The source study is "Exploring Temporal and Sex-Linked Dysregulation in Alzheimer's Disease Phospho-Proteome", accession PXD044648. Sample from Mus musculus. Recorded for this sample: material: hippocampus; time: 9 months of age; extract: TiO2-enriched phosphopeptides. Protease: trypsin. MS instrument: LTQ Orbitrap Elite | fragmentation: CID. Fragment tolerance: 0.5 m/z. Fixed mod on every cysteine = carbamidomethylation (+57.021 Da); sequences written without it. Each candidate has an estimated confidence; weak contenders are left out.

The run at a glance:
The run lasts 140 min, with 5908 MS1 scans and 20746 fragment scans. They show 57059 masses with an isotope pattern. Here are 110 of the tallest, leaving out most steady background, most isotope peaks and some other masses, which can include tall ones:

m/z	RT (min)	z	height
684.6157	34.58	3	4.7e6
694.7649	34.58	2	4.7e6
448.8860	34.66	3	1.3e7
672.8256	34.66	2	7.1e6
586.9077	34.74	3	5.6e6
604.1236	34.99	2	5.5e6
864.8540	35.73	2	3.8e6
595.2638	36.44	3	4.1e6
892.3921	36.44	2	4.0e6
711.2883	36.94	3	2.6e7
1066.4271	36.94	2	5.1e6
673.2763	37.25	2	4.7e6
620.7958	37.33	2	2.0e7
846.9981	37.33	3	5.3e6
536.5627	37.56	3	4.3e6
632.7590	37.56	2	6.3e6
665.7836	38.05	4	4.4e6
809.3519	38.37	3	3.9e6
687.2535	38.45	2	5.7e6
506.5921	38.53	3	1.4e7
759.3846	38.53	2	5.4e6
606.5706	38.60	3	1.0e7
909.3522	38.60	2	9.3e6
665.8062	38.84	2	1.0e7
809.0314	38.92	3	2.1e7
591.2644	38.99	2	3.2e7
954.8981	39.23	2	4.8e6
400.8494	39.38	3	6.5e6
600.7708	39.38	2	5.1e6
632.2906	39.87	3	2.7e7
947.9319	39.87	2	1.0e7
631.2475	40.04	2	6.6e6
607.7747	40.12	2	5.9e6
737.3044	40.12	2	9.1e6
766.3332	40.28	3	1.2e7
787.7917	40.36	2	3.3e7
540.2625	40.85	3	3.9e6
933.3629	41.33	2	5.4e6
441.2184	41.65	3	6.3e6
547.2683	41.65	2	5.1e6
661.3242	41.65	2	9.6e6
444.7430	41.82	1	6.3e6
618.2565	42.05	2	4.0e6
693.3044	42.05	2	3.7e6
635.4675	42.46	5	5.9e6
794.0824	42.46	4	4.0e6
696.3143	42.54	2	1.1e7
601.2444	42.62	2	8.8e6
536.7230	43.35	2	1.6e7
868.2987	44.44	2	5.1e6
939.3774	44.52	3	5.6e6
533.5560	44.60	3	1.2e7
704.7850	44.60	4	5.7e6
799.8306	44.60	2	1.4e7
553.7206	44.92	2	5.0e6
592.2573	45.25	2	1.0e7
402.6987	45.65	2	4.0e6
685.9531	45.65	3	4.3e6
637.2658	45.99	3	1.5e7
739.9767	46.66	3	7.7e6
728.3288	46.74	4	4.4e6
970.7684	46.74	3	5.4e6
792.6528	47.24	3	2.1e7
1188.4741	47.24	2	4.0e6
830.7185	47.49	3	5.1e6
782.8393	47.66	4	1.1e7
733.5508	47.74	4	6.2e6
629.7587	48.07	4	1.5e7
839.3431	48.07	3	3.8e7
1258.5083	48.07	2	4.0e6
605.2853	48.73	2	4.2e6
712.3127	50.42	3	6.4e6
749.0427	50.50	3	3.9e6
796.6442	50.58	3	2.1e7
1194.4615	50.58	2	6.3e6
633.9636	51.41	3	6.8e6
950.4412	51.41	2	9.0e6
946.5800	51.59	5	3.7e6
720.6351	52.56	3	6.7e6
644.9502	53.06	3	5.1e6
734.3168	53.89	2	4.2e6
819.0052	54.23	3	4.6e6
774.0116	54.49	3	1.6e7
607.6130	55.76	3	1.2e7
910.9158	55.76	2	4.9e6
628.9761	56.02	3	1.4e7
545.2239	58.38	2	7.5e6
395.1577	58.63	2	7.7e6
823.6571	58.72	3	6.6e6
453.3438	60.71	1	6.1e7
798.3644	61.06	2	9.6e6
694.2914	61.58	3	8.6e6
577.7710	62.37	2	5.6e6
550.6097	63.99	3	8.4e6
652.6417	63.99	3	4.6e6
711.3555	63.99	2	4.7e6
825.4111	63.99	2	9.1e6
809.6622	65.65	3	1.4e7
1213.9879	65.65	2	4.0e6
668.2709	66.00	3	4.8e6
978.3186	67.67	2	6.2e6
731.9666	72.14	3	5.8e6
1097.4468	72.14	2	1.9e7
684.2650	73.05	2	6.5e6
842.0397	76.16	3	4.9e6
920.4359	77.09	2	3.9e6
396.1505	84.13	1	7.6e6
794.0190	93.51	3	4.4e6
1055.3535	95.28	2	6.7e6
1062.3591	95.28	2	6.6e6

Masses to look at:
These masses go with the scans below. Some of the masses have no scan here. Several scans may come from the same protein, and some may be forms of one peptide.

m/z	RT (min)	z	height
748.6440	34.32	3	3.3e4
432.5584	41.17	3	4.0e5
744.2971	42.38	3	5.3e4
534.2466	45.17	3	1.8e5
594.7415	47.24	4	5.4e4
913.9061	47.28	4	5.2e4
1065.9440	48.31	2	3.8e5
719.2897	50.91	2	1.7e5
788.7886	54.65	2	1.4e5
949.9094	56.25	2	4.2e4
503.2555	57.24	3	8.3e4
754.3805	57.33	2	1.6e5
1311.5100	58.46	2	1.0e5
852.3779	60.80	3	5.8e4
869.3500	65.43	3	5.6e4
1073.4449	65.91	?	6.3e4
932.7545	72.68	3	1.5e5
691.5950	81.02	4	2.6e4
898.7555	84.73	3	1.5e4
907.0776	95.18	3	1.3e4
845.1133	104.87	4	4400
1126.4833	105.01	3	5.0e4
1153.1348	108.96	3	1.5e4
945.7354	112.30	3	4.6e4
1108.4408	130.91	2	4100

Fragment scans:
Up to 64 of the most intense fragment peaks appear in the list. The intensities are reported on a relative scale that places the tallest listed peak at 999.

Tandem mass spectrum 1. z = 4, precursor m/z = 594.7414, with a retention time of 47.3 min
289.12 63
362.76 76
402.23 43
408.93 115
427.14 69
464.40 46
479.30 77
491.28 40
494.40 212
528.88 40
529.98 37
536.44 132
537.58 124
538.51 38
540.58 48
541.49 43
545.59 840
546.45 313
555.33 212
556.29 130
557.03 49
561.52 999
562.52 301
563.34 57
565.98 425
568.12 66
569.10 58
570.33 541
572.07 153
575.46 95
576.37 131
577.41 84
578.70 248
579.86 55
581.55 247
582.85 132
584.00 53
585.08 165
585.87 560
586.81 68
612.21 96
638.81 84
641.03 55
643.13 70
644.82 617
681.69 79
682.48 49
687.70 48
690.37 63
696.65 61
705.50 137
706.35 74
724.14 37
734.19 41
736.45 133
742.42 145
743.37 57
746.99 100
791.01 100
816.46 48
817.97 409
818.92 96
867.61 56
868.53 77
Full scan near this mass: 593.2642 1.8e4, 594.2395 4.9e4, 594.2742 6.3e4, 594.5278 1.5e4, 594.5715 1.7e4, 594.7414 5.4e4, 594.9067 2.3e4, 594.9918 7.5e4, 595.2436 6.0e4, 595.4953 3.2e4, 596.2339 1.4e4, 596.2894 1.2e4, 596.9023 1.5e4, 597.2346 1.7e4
Hits: {"EGEEPTVYS(+79.97)DDEEPKDETAR": "45%", "EGEEPTVY(+79.97)SDDEEPKDETAR": "25%", "EGEEPTVYSDDEEPKDET(+79.97)AR": "10%"}
From: Membrane-associated progesterone receptor component 1 (Pgrmc1, O55022)
Annotated peaks (first sequence):
  408.93 y7++
  427.14 b4-H2O
  545.59 y13+++ or b10-H3PO4++
  570.33 prec-H3PO4++++
  578.70 y14+++
  644.82 y16+++
  736.45 y12++
  742.42 b7
  743.37 b7 M+1
  816.46 y7
  817.97 y13++

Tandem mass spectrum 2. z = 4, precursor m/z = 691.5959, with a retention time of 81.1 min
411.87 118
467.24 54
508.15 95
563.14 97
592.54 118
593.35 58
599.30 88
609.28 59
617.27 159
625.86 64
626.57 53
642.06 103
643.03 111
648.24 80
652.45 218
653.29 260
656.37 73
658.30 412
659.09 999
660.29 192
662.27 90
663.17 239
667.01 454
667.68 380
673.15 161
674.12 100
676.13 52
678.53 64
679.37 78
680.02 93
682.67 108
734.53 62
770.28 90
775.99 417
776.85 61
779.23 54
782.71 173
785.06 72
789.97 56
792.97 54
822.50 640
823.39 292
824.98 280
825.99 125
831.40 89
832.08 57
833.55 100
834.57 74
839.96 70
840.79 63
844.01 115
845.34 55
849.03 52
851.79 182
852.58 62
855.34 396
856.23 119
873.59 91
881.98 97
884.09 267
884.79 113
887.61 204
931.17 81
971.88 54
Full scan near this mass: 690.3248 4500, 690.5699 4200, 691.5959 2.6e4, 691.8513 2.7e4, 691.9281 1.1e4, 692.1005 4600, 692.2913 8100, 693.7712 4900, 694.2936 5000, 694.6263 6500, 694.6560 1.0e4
Hits: {"LSAS(+79.97)PQEVGKPYLESFQPNLHITK": "45%", "LS(+79.97)ASPQEVGKPYLESFQPNLHITK": "10%", "LSASPQEVGKPY(+79.97)LESFQPNLHITK": "5%"}
From: Reticulon-4 (Rtn4, Q99P72), if the peptide is right
Annotated peaks (first sequence):
  411.87 y7++
  563.14 y14+++
  667.01 prec-H3PO4++++
  775.99 y20+++
  785.06 b15-H3PO4++
  822.50 y7
  823.39 y7 M+1
  844.01 y14++
  855.34 y22+++

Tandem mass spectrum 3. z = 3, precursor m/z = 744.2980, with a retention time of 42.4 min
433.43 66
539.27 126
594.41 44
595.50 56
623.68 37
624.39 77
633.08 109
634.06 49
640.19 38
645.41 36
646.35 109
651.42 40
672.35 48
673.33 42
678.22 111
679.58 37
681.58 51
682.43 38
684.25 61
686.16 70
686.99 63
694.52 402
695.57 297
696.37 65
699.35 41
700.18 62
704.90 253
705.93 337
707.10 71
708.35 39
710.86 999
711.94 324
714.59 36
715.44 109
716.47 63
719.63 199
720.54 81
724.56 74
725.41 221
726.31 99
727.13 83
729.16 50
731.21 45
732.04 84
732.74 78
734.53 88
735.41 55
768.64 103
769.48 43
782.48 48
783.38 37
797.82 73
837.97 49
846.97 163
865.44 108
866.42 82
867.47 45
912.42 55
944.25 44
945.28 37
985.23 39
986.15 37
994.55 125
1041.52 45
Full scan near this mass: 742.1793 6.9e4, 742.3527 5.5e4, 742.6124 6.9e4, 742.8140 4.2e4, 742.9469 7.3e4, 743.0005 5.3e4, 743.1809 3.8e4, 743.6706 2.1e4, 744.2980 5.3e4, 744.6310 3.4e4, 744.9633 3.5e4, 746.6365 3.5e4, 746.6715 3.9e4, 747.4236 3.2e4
Hits: {"DGAHSGDPNS(+79.97)ATEEDEPPTPK": "65%", "DGAHSGDPNSAT(+79.97)EEDEPPTPK": "10%", "DGAHS(+79.97)GDPNSATEEDEPPTPK": "10%"}
From: TBC1 domain family member 9B (Tbc1d9b, Q5SVR0)
Annotated peaks (first sequence):
  539.27 y5
  640.19 b7
  705.93 y20+++
  797.82 b16-H3PO4++
  846.97 b16++
  912.42 y8
  994.55 b19++ or y18++
  1041.52 y9

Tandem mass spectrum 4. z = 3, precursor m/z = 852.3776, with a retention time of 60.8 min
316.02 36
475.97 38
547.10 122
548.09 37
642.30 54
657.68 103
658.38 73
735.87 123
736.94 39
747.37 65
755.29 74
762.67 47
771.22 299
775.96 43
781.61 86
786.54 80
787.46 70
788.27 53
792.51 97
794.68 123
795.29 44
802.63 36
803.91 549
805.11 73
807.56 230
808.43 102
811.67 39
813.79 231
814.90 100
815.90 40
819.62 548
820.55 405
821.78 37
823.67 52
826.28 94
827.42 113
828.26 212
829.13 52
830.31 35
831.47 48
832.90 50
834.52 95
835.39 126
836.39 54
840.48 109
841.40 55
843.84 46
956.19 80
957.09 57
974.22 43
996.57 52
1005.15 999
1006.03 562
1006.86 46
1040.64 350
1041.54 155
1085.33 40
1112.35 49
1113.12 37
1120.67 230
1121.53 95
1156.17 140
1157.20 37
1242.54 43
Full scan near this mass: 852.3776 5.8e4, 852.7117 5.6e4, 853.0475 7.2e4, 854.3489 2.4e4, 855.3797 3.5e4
Hits: {"DEACAPTVGALRPCAT(+79.97)YPQQNR": "80%", "DEACAPTVGALRPCATY(+79.97)PQQNR": "20%"}
From: OTU domain-containing protein 7A (Otud7a, Q8R554)
Annotated peaks (first sequence):
  316.02 b3
  475.97 b4
  547.10 b5
  548.09 b5 M+1
  642.30 y5
  657.68 y10++
  735.87 y11++
  771.22 y20+++
  792.51 y12++
  807.56 y14-H3PO4++
  819.62 prec-H3PO4+++
  826.28 b8-H2O
  828.26 y13++
  956.19 y17-H3PO4++ or y16++
  1005.15 y17++
  1040.64 y18++
  1120.67 y19++
  1156.17 y20++

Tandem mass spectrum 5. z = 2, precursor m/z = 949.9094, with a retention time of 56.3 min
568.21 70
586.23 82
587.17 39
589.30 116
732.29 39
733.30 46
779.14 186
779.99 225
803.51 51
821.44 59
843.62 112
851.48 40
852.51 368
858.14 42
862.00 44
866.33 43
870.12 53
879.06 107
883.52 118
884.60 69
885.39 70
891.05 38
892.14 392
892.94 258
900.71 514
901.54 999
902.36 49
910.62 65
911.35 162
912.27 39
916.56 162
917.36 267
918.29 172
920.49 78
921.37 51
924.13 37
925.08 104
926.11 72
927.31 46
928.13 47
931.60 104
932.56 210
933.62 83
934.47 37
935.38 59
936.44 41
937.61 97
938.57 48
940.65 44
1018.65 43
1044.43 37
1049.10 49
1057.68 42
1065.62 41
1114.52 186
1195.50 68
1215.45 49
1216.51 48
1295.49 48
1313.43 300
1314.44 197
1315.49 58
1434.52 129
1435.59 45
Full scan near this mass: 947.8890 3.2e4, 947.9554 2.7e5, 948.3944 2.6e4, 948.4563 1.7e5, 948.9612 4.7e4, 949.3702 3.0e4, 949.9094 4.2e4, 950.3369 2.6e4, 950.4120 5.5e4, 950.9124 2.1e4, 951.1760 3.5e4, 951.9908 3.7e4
Hits: {"WGQTLPTTSS(+79.97)TDEGNPK": "50%", "WGQTLPTTSST(+79.97)DEGNPK": "25%", "WGQTLPTTS(+79.97)STDEGNPK": "10%"}
From: Spectrin beta chain (Sptbn4, Q8VIE5)
Annotated peaks (first sequence):
  568.21 b5-H2O
  586.23 b5
  587.17 b5 M+1
  885.39 b8
  900.71 prec-H3PO4++
  916.56 y9-H3PO4
  1215.45 y12-H3PO4
  1295.49 y12-H2O
  1313.43 y12
  1314.44 y12 M+1

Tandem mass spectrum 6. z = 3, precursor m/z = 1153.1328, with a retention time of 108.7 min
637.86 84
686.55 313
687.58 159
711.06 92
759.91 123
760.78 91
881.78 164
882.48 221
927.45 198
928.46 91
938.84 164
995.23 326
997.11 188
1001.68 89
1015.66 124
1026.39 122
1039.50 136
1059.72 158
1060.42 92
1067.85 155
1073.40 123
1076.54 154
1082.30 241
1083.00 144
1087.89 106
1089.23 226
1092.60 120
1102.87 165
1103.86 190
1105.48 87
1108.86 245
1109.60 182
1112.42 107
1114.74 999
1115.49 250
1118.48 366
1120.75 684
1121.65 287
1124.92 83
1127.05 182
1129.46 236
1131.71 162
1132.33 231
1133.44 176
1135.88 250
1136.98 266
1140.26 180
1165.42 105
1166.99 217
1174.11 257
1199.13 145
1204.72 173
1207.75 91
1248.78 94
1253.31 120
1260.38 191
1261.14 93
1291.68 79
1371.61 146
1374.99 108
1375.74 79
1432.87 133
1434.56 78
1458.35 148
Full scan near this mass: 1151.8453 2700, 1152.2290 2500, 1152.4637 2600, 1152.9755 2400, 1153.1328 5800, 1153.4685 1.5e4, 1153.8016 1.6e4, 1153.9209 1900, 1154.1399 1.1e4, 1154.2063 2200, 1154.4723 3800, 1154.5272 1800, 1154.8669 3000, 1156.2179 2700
Hits: {"ES(+79.97)ETFSDSS(+79.97)PIEIIDEFPTFVSAKDDS(+79.97)PK": "25%", "ESETFS(+79.97)DSS(+79.97)PIEIIDEFPTFVSAKDDS(+79.97)PK": "20%", "ESET(+79.97)FSDSS(+79.97)PIEIIDEFPTFVSAKDDS(+79.97)PK": "15%", "ES(+79.97)ETFSDSS(+79.97)PIEIIDEFPTFVS(+79.97)AKDDSPK": "5%"}
From: Reticulon-4 (Rtn4, Q99P72), if the peptide is right
Annotated peaks (first sequence):
  686.55 y12++
  927.45 y8
  995.23 y17++
  1026.39 y9
  1059.72 y18++
  1092.60 b18++
  1120.75 prec-H3PO4+++
  1129.46 b10-H3PO4
  1291.68 y22++
  1371.61 y12

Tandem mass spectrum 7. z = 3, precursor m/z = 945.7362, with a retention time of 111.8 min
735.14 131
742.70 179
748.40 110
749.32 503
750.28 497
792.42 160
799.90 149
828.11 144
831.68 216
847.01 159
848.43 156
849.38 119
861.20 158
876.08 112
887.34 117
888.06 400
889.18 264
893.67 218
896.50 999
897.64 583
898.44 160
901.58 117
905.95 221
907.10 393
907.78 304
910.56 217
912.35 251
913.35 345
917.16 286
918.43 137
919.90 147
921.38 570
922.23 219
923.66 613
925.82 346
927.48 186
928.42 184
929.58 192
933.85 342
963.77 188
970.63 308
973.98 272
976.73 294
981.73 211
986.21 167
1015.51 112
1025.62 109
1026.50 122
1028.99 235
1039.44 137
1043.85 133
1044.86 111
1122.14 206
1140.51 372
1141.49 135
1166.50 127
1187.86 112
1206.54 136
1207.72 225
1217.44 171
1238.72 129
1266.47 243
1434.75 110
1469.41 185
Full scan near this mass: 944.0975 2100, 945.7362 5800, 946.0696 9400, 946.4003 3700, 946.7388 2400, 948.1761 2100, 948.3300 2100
Hits: {"ES(+79.97)ETFSDSS(+79.97)PIEIIDEFPTFVSAK": "25%", "ESETFS(+79.97)DSS(+79.97)PIEIIDEFPTFVSAK": "20%", "ESETFSDS(+79.97)S(+79.97)PIEIIDEFPTFVSAK": "15%", "ESET(+79.97)FSDSS(+79.97)PIEIIDEFPTFVSAK": "15%"}
From: Reticulon-4 (Rtn4, Q99P72), if the peptide is right
Annotated peaks (first sequence):
  735.14 b12++
  748.40 y13++
  749.32 y7
  848.43 b14++
  876.08 b7
  888.06 y16-H3PO4++
  896.50 y8
  897.64 y8 M+1
  905.95 b15++
  913.35 prec-H3PO4+++
  921.38 b16-H3PO4++
  970.63 b16++
  1025.62 y9
  1043.85 b17++ or b18-H3PO4++
  1140.51 y10
  1141.49 y10 M+1
  1469.41 b12

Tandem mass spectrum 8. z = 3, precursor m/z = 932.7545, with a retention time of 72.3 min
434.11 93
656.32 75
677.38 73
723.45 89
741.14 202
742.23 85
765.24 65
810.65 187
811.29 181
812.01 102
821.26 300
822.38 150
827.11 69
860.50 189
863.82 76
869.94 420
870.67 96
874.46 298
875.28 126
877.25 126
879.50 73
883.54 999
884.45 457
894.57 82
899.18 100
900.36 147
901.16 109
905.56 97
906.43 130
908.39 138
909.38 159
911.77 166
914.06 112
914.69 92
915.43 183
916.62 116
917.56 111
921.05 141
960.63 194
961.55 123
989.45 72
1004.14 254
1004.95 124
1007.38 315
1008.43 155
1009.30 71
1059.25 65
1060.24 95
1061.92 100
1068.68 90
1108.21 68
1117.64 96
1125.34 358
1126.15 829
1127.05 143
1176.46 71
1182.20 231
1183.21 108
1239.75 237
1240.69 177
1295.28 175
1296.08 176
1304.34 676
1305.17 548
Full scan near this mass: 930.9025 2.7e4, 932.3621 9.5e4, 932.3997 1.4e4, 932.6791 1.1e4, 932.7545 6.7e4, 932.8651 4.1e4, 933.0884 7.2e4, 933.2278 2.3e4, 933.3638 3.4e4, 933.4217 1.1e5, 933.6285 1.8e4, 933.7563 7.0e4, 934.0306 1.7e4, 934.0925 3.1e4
Hits: {"(+42.01)-M(+15.99)EDIDQSSLVSSSADS(+79.97)PPRPPPAFK": "70%", "(+42.01)-M(+15.99)EDIDQSSLVSSS(+79.97)ADSPPRPPPAFK": "15%", "(+42.01)-M(+15.99)EDIDQSSLVS(+79.97)SSADSPPRPPPAFK": "10%", "(+42.01)-M(+15.99)EDIDQSSLVSS(+79.97)SADSPPRPPPAFK": "5%"}
From: Reticulon-4 (Rtn4, Q99P72)
Annotated peaks (first sequence):
  434.11 b3
  656.32 y6
  811.29 y15++ or y16-H3PO4++
  827.11 y23+++
  860.50 y16++
  869.94 y24+++
  877.25 b7
  900.36 prec-H3PO4+++
  909.38 y8
  911.77 y18-H3PO4++
  960.63 y18++
  989.45 y9-NH3
  1004.14 y19++
  1125.34 y21++
  1176.46 b10
  1182.20 y22++
  1239.75 y23++
  1304.34 y24++

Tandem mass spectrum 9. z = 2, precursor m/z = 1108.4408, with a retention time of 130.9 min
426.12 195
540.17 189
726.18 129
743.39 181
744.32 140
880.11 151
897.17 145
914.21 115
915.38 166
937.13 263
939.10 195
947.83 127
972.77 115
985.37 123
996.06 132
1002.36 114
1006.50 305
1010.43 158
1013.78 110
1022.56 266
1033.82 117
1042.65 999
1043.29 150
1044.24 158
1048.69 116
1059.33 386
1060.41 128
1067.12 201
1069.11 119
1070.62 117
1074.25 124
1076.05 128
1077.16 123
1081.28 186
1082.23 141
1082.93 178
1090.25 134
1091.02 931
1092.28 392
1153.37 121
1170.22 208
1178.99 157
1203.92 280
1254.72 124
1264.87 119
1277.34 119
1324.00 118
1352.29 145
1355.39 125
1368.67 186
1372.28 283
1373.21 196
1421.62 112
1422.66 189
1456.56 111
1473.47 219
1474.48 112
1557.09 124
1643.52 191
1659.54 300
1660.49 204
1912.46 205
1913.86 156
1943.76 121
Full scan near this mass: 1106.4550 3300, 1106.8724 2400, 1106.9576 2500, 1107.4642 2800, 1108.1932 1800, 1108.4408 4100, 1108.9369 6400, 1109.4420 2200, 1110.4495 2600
Hits: unassigned

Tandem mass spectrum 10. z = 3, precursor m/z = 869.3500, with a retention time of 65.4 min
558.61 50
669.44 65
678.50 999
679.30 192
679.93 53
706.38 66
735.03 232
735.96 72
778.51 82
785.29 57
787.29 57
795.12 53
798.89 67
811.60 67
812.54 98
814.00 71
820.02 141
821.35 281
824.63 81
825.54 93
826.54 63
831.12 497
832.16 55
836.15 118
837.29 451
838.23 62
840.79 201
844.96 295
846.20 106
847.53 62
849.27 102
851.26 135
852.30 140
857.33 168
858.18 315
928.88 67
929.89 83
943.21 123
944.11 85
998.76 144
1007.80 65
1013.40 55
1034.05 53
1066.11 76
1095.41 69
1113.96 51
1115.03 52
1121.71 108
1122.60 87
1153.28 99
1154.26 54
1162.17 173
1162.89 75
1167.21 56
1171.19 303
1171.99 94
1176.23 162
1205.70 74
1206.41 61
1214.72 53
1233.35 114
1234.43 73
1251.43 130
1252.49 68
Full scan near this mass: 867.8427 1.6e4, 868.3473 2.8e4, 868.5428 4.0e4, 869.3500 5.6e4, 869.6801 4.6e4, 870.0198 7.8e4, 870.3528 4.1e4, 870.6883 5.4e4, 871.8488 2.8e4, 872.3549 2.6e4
Hits: {"TLS(+79.97)QS(+79.97)SESGTLPSGPPGHTMEVSC": "20%", "TLS(+79.97)QSS(+79.97)ESGTLPSGPPGHTMEVSC": "20%", "T(+79.97)LSQS(+79.97)SESGTLPSGPPGHTMEVSC": "10%", "T(+79.97)LS(+79.97)QSSESGTLPSGPPGHTMEVSC": "10%"}
From: Protein NDRG2 (Ndrg2, Q9QYG0), if the peptide is right
Annotated peaks (first sequence):
  678.50 y13++
  735.03 y14++
  785.29 y15++
  814.00 y16++
  857.33 y17++
  1007.80 b20-H3PO4++
  1121.71 b21++
  1162.17 b22-H2O++
  1171.19 b22++
  1214.72 b23++
  1233.35 b11-H2O
  1251.43 b11
  1252.49 b11 M+1

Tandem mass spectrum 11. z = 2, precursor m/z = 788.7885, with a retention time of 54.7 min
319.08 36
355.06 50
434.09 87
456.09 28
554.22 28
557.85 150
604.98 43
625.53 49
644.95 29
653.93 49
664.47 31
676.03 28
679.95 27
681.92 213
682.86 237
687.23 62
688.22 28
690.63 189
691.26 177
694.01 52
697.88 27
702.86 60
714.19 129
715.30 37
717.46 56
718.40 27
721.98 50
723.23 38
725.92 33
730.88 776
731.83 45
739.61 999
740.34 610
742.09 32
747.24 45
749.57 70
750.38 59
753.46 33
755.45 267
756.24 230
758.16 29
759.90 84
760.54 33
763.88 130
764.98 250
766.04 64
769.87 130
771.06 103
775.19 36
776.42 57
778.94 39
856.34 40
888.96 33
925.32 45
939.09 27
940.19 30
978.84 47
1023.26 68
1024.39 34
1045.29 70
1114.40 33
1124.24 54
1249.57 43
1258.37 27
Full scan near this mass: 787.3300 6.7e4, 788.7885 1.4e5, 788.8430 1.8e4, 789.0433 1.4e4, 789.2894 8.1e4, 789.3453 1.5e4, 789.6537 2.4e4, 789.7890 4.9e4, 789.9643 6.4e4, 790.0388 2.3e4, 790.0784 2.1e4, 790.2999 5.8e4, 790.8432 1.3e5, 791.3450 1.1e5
Hits: {"TAS(+79.97)LTS(+79.97)AAS(+79.97)IDGSR": "85%", "T(+79.97)ASLTS(+79.97)AAS(+79.97)IDGSR": "10%"}
From: Protein NDRG2 (Ndrg2, Q9QYG0)
Annotated peaks (first sequence):
  319.08 y3
  355.06 b4-H3PO4
  434.09 y4
  456.09 b5-H3PO4
  554.22 b5
  687.23 y7-H3PO4
  688.22 y7-H3PO4 M+1
  714.19 y6
  715.30 y6 M+1
  739.61 prec-H3PO4++
  856.34 y8
  925.32 y9-H3PO4
  1023.26 y9
  1024.39 y9 M+1
  1045.29 b10-H3PO4
  1124.24 y10
  1258.37 b11

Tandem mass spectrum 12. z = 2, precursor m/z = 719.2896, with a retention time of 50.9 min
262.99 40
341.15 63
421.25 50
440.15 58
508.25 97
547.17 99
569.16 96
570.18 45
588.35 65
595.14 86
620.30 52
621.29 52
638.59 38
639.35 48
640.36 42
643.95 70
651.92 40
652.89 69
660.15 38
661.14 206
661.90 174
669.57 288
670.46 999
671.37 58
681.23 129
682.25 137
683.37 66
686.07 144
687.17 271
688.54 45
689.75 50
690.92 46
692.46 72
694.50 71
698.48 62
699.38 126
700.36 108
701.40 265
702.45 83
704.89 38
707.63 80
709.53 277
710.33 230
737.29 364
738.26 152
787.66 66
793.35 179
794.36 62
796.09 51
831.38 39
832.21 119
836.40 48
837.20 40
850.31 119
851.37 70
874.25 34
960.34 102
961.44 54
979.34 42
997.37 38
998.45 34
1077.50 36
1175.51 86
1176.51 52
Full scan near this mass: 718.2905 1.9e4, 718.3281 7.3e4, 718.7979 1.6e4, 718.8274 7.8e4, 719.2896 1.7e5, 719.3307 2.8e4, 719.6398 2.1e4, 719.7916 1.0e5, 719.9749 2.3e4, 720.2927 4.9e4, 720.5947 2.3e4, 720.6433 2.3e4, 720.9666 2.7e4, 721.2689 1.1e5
Hits: {"DM(+15.99)SQS(+79.97)PTSSFVR": "95%"}
From: Dedicator of cytokinesis protein 10 (Dock10, Q8BZN6)
Annotated peaks:
  262.99 b2
  421.25 y3
  508.25 y4
  547.17 b5-H3PO4
  588.35 y10++
  595.14 y5
  670.46 prec-H3PO4++
  793.35 y7
  794.36 y7 M+1
  832.21 b8-H3PO4
  960.34 y8
  961.44 y8 M+1
  1077.50 y10-H3PO4
  1175.51 y10
  1176.51 y10 M+1

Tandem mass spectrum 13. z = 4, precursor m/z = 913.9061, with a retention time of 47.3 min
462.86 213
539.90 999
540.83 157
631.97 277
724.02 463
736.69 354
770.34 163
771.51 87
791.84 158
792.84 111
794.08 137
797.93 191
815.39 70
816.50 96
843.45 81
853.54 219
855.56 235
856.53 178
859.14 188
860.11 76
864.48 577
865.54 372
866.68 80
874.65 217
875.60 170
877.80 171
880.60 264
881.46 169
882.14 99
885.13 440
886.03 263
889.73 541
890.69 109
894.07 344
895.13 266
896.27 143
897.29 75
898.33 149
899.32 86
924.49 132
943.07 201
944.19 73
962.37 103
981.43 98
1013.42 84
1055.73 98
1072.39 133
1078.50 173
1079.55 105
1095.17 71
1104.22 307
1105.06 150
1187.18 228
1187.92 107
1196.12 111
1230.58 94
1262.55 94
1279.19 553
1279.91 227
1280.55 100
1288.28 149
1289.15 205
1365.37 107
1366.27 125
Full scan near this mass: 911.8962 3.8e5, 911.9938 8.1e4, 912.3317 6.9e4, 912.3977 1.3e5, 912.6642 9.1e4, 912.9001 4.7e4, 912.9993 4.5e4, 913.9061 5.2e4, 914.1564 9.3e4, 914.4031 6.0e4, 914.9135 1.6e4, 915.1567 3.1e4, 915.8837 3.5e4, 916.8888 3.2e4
Hits: {"RDS(+79.97)DM(+15.99)ASHIQQPGGHGNPGPAPSPSPGPGPGPGASER": "45%", "RDSDM(+15.99)AS(+79.97)HIQQPGGHGNPGPAPSPSPGPGPGPGASER": "40%"}
From: Asc-type amino acid transporter 1 (Slc7a10, P63115)
Annotated peaks (first sequence):
  462.86 y10++
  539.90 y12++
  631.97 y14++
  724.02 y16++
  736.69 b21+++
  770.34 y8
  771.51 y8 M+1
  859.14 b7 or b25+++
  885.13 y20++
  889.73 prec-H3PO4++++
  894.07 b17-H3PO4++
  898.33 b8-H3PO4
  899.32 b8-H3PO4 M+1
  924.49 y10
  981.43 y11
  1072.39 y34+++
  1078.50 y12
  1079.55 y12 M+1
  1104.22 b21++
  1187.18 b23-H2O++
  1196.12 b23++
  1262.55 y14
  1279.19 b25-H2O++
  1288.28 b25++
  1365.37 b27++ or b11

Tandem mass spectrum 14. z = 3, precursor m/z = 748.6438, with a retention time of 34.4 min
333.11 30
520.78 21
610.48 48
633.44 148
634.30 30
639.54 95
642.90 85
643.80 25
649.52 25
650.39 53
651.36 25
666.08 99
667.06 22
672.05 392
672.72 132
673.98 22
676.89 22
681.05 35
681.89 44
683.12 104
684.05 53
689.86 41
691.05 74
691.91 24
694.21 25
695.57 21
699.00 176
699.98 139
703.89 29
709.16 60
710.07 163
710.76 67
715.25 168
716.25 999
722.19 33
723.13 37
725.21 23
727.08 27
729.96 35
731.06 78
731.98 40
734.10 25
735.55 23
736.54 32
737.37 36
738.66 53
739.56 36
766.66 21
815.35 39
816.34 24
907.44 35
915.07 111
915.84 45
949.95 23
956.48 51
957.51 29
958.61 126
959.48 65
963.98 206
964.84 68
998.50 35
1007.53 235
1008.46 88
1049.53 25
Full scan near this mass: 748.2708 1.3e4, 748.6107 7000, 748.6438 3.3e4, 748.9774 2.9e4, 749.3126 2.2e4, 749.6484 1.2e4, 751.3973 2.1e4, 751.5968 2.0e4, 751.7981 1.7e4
Hits: {"TESPAEGKEQEEKS(+79.97)GEDGEK": "95%"}
From: Matrin-3 (Matr3, Q8K310)
Annotated peaks:
  333.11 y3
  639.54 y18-H3PO4+++
  642.90 y17+++
  672.05 y18+++ or b7
  715.25 y19+++
  716.25 prec-H3PO4+++
  815.35 y14++
  907.44 b17-H3PO4++
  915.07 y17-H3PO4++
  956.48 b17++
  958.61 y18-H3PO4++
  963.98 y17++
  1007.53 y18++
  1049.53 b19++

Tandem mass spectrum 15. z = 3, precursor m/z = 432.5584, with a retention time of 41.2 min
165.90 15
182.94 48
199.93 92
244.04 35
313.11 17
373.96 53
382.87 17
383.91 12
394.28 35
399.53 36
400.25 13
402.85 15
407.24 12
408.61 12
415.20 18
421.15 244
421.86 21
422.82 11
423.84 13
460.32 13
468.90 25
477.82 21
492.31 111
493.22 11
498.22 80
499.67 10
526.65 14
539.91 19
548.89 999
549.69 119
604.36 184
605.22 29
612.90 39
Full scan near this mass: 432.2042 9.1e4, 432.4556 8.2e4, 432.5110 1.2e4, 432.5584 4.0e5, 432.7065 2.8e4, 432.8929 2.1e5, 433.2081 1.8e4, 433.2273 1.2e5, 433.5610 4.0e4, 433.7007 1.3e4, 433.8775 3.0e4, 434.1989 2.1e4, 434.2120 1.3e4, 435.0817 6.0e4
Hits: {"AQIITEKTS(+79.97)PK": "65%", "AQIIT(+79.97)EKTSPK": "15%", "AQIITEKT(+79.97)SPK": "5%"}
From: Reticulon-4 (Rtn4, Q99P72)
Annotated peaks (first sequence):
  182.94 b2-NH3
  199.93 b2
  244.04 y2
  477.82 b9-H3PO4++
  492.31 y8++
  548.89 y9++
  612.90 y10++

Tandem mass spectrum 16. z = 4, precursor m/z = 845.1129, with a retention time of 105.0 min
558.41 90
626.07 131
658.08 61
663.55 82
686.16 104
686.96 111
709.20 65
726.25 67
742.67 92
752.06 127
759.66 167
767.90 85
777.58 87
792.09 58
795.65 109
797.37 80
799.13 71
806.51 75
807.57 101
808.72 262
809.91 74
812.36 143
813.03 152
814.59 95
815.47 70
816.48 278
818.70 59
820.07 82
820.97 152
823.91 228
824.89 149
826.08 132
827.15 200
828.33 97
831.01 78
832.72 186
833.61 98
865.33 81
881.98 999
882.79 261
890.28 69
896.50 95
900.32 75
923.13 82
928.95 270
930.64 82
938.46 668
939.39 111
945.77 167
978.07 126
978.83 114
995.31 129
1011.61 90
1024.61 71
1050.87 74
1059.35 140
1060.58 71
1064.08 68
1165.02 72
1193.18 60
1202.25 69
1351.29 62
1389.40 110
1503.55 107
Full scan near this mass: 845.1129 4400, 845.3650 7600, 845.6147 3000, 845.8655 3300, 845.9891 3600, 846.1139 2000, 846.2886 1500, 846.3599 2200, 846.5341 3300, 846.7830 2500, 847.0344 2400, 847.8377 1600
Hits: {"ESETFSDSS(+79.97)PIEIIDEFPTFVSAKDDS(+79.97)PK": "45%", "ES(+79.97)ETFSDSSPIEIIDEFPTFVSAKDDS(+79.97)PK": "10%", "ESETFS(+79.97)DSSPIEIIDEFPTFVSAKDDS(+79.97)PK": "10%", "ESETFSDS(+79.97)SPIEIIDEFPTFVSAKDDS(+79.97)PK": "5%"}
From: Reticulon-4 (Rtn4, Q99P72), if the peptide is right
Annotated peaks (first sequence):
  626.07 y16+++
  759.66 b14-H3PO4++ or y13++
  808.72 b14++
  820.97 prec-H3PO4++++
  832.72 y21+++ or y15-H3PO4++
  865.33 b8-H2O
  881.98 y15++
  928.95 y24+++
  930.64 b16++
  938.46 y16++
  978.07 y25+++
  1011.61 y26+++
  1059.35 y18++
  1165.02 y20++
  1389.40 b12

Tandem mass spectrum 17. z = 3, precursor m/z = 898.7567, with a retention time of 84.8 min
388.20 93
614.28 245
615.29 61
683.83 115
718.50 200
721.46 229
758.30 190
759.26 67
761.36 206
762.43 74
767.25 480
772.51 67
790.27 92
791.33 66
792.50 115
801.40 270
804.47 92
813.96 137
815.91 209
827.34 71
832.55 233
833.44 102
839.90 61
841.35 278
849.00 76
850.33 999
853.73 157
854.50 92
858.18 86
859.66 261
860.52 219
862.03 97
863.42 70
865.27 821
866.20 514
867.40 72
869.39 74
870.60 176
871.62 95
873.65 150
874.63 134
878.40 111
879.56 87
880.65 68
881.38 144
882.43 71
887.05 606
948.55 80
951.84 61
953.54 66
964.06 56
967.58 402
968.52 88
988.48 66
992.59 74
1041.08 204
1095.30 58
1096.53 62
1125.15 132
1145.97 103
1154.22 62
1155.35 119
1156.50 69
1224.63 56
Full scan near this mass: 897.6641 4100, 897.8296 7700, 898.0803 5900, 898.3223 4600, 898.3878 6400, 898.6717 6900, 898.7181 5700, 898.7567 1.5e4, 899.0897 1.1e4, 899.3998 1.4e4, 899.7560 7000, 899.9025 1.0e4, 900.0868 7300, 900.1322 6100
Hits: {"AVGSMPTAGSAGS(+79.97)VPENLNLFPEPGSK": "65%", "AVGSMPTAGS(+79.97)AGSVPENLNLFPEPGSK": "10%", "AVGSMPT(+79.97)AGSAGSVPENLNLFPEPGSK": "10%", "AVGS(+79.97)MPTAGSAGSVPENLNLFPEPGSK": "5%"}
From: Stromal membrane-associated protein 2 (Smap2, Q7TN29)
Annotated peaks (first sequence):
  388.20 y4
  614.28 y6
  615.29 y6 M+1
  721.46 y13++
  761.36 y7
  762.43 y7 M+1
  772.51 b9
  841.35 b10-H2O
  862.03 b19-H3PO4++
  967.58 b20++
  988.48 y9
  1125.15 y22++

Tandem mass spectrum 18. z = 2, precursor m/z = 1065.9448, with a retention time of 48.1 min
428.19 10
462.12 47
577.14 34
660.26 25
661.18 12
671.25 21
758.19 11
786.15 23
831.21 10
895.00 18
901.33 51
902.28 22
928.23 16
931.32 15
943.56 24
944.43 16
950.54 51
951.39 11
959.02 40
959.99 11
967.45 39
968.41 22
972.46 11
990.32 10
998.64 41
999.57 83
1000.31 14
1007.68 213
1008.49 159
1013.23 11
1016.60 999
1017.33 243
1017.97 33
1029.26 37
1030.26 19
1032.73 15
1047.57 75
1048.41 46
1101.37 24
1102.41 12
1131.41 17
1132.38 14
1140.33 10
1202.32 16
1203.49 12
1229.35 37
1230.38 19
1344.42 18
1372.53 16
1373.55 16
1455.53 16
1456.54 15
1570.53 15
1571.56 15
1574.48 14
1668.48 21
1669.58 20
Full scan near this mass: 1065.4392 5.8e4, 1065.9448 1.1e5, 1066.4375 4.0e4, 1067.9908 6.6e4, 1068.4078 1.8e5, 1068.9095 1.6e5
Hits: {"DQALKDDDAETGLT(+79.97)DGEEK with an M+1 precursor": "90%"}
From: Synaptotagmin-1 (Syt1, P46096)
Annotated peaks:
  462.12 y4
  577.14 y5
  660.26 y6-H3PO4
  661.18 y6-H3PO4 M+1
  671.25 b6
  901.33 b8
  902.28 b8 M+1
  928.23 y8
  931.32 y9-H3PO4
  959.02 y18-H3PO4++
  1007.68 y18++
  1016.60 prec-H3PO4++
  1029.26 y9
  1030.26 y9 M+1
  1101.37 b10
  1102.41 b10 M+1
  1131.41 y11-H3PO4
  1132.38 y11-H3PO4 M+1
  1229.35 y11
  1230.38 y11 M+1
  1372.53 b13
  1373.55 b13 M+1
  1455.53 b14-H3PO4
  1456.54 b14-H3PO4 M+1
  1570.53 b15-H3PO4
  1571.56 b15-H3PO4 M+1
  1668.48 b15
  1669.58 b15 M+1

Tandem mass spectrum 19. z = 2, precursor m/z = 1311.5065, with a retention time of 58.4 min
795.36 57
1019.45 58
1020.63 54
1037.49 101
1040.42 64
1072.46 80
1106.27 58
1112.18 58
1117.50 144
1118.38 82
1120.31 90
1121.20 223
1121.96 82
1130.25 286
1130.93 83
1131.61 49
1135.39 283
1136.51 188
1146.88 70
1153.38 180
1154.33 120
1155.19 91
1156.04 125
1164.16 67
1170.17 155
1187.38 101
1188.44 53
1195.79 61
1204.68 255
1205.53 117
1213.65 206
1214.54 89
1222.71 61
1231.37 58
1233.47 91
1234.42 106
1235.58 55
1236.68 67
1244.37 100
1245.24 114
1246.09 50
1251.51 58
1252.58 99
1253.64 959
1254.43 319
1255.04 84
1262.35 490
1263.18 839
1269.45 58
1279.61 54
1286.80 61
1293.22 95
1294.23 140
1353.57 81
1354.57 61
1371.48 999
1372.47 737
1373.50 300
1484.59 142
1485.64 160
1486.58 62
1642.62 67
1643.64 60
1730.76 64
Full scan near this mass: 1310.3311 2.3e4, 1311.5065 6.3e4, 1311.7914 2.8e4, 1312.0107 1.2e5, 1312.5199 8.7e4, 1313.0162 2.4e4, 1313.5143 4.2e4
Hits: {"TLSQS(+79.97)S(+79.97)ESGTLPSGPPGHTM(+15.99)EVSC": "20%", "TLSQS(+79.97)SES(+79.97)GTLPSGPPGHTM(+15.99)EVSC": "15%", "TLSQSS(+79.97)ES(+79.97)GTLPSGPPGHTM(+15.99)EVSC": "15%", "TLS(+79.97)QSS(+79.97)ESGTLPSGPPGHTM(+15.99)EVSC": "10%"}
From: Protein NDRG2 (Ndrg2, Q9QYG0), if the peptide is right
Annotated peaks (first sequence):
  795.36 b7-H3PO4
  1037.49 b9
  1040.42 b10-H3PO4
  1120.31 b10-H2O
  1121.20 b10-NH3
  1130.25 y10
  1153.38 b11-H3PO4
  1154.33 b11-H3PO4 M+1
  1187.38 y11
  1188.44 y11 M+1
  1204.68 y22++
  1233.47 b11-H2O
  1234.42 b11-NH3
  1235.58 b11-NH3 M+1
  1251.51 b11
  1262.35 prec-H3PO4++
  1353.57 y13-H2O
  1354.57 y13-H2O M+1
  1371.48 y13
  1372.47 y13 M+1
  1484.59 y14
  1485.64 y14 M+1
  1642.62 y16
  1643.64 y16 M+1

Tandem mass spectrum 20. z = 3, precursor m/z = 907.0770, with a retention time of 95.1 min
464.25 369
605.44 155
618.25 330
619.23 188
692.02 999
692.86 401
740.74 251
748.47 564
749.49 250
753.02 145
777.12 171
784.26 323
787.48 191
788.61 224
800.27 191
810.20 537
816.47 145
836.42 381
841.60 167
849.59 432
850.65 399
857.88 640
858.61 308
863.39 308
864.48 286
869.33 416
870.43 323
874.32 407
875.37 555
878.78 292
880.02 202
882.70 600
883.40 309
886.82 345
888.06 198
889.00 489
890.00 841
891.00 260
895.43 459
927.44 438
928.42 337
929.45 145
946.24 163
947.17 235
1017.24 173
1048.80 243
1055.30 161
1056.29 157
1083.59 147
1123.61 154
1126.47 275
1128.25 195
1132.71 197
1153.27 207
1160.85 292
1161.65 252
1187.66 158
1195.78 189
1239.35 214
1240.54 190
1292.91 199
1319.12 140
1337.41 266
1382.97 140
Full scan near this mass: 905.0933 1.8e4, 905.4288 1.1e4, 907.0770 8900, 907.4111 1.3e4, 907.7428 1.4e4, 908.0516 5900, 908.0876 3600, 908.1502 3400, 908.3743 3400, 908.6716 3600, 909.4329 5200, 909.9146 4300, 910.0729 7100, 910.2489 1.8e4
Hits: {"GS(+79.97)GS(+79.97)VDETLFALPAASEPVIPSSAEK": "70%", "GS(+79.97)GSVDET(+79.97)LFALPAASEPVIPSSAEK": "10%", "GSGS(+79.97)VDET(+79.97)LFALPAASEPVIPSSAEK": "10%"}
From: Reticulon-4 (Rtn4, Q99P72)
Annotated peaks (first sequence):
  464.25 y9++
  618.25 y6
  692.02 y14++
  748.47 y15++
  784.26 y16++
  857.88 y17++
  874.32 prec-H3PO4+++
  927.44 y9
  946.24 b19-H3PO4++
  1055.30 b10-H3PO4
  1126.47 b11-H3PO4 or y11-NH3
  1153.27 b10
  1337.41 b12

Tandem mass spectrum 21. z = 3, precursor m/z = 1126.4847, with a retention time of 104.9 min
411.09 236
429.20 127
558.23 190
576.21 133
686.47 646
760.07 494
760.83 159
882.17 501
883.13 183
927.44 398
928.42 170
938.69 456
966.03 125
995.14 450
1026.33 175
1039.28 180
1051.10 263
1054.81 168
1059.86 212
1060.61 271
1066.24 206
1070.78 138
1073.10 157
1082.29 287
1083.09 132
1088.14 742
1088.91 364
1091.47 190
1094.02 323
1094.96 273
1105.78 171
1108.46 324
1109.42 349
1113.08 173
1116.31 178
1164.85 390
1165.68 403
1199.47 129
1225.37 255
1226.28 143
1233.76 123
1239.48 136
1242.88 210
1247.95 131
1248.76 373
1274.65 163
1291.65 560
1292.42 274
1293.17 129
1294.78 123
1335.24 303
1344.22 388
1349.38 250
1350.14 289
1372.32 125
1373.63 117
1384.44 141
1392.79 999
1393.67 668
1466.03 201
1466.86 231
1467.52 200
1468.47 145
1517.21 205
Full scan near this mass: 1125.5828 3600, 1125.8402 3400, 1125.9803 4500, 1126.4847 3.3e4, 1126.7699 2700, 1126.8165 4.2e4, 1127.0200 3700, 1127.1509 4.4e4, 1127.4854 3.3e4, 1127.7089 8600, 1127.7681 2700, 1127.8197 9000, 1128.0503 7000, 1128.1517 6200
Hits: {"ESETFSDSS(+79.97)PIEIIDEFPTFVSAKDDS(+79.97)PK": "90%"}
From: Reticulon-4 (Rtn4, Q99P72)
Annotated peaks:
  411.09 y3
  429.20 b4-H2O
  576.21 b5-H2O
  686.47 y12++
  882.17 y15++
  927.44 y8
  938.69 y16++
  995.14 y17++
  1026.33 y9
  1054.81 y27+++
  1059.86 y18++
  1094.02 prec-H3PO4+++
  1116.31 y19++
  1164.85 y20++
  1242.88 y22-H3PO4++
  1247.95 y21++
  1274.65 y11
  1291.65 y22++
  1349.38 y23++
  1392.79 y24++
  1466.03 y25++

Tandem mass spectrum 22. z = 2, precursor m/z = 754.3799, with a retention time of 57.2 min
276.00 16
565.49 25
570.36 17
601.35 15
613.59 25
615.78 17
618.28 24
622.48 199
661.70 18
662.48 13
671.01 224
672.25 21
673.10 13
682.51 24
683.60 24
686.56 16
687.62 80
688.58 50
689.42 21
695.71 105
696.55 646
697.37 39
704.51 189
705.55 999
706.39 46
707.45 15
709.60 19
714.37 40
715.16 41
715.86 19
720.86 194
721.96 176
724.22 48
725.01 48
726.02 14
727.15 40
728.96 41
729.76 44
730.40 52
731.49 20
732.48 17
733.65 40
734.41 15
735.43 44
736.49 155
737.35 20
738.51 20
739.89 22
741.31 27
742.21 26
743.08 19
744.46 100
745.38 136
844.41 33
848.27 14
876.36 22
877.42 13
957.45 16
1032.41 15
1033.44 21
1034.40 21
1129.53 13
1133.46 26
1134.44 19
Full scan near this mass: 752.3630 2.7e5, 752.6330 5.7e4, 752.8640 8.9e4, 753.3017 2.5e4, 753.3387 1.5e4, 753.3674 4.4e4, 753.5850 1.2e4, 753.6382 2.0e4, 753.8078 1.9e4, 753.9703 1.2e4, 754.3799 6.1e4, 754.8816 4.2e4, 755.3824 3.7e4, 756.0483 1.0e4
Hits: {"S(+79.97)PNTAILIKDEAR": "99%"}
From: SRC kinase signaling inhibitor 1 (Srcin1, Q9QWI6)
Annotated peaks:
  565.49 y10++
  618.28 y5
  622.48 y11++
  671.01 y12++
  705.55 prec-H3PO4++
  714.37 y6-NH3
  745.38 prec-H2O++
  844.41 y7
  1133.46 b10
  1134.44 b10 M+1

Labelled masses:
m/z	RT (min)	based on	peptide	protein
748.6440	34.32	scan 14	TESPAEGKEQEEKS(+79.97)GEDGEK	Matr3
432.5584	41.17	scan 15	AQIITEKTS(+79.97)PK (site uncertain)	Rtn4
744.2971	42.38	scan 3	DGAHSGDPNS(+79.97)ATEEDEPPTPK (site uncertain)	Tbc1d9b
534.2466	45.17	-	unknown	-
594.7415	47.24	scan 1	EGEEPTVYS(+79.97)DDEEPKDETAR (site uncertain)	Pgrmc1
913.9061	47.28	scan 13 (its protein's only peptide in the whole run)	RDS(+79.97)DM(+15.99)ASHIQQPGGHGNPGPAPSPSPGPGPGPGASER (site uncertain)	Slc7a10 (rests on one peptide)
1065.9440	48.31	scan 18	DQALKDDDAETGLT(+79.97)DGEEK with an M+1 precursor	Syt1
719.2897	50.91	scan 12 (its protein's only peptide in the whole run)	DM(+15.99)SQS(+79.97)PTSSFVR	Dock10 (rests on one peptide)
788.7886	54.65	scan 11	TAS(+79.97)LTS(+79.97)AAS(+79.97)IDGSR (site uncertain)	Ndrg2
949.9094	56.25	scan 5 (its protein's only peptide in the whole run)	WGQTLPTTSS(+79.97)TDEGNPK (site uncertain)	Sptbn4 (rests on one peptide)
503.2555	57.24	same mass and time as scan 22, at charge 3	S(+79.97)PNTAILIKDEAR	Srcin1
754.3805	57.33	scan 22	S(+79.97)PNTAILIKDEAR	Srcin1
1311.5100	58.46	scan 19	TLSQS(+79.97)S(+79.97)ESGTLPSGPPGHTM(+15.99)EVSC (only a guess)	Ndrg2, if the peptide is right
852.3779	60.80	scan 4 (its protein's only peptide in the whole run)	DEACAPTVGALRPCAT(+79.97)YPQQNR (site uncertain)	Otud7a (rests on one peptide)
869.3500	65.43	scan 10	TLS(+79.97)QS(+79.97)SESGTLPSGPPGHTMEVSC (only a guess)	Ndrg2, if the peptide is right
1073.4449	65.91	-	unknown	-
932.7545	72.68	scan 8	(+42.01)-M(+15.99)EDIDQSSLVSSSADS(+79.97)PPRPPPAFK (site uncertain)	Rtn4
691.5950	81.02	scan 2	LSAS(+79.97)PQEVGKPYLESFQPNLHITK (only a guess)	Rtn4, if the peptide is right
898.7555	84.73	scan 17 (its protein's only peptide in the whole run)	AVGSMPTAGSAGS(+79.97)VPENLNLFPEPGSK (site uncertain)	Smap2 (rests on one peptide)
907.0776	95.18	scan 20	GS(+79.97)GS(+79.97)VDETLFALPAASEPVIPSSAEK (site uncertain)	Rtn4
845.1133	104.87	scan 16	ESETFSDSS(+79.97)PIEIIDEFPTFVSAKDDS(+79.97)PK (only a guess)	Rtn4, if the peptide is right
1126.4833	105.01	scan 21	ESETFSDSS(+79.97)PIEIIDEFPTFVSAKDDS(+79.97)PK	Rtn4
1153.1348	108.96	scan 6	ES(+79.97)ETFSDSS(+79.97)PIEIIDEFPTFVSAKDDS(+79.97)PK (only a guess)	Rtn4, if the peptide is right
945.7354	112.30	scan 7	ES(+79.97)ETFSDSS(+79.97)PIEIIDEFPTFVSAK (only a guess)	Rtn4, if the peptide is right
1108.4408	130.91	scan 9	unknown	-

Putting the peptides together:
- Scans 8, 15, 20 and 21: 4 peptides of Reticulon-4 (Rtn4, Q99P72). These scans cover residues 1-25, 164-189, 481-491 and 831-859 of its 1162 residues. Scans 2, 6, 7 and 16 may belong here too.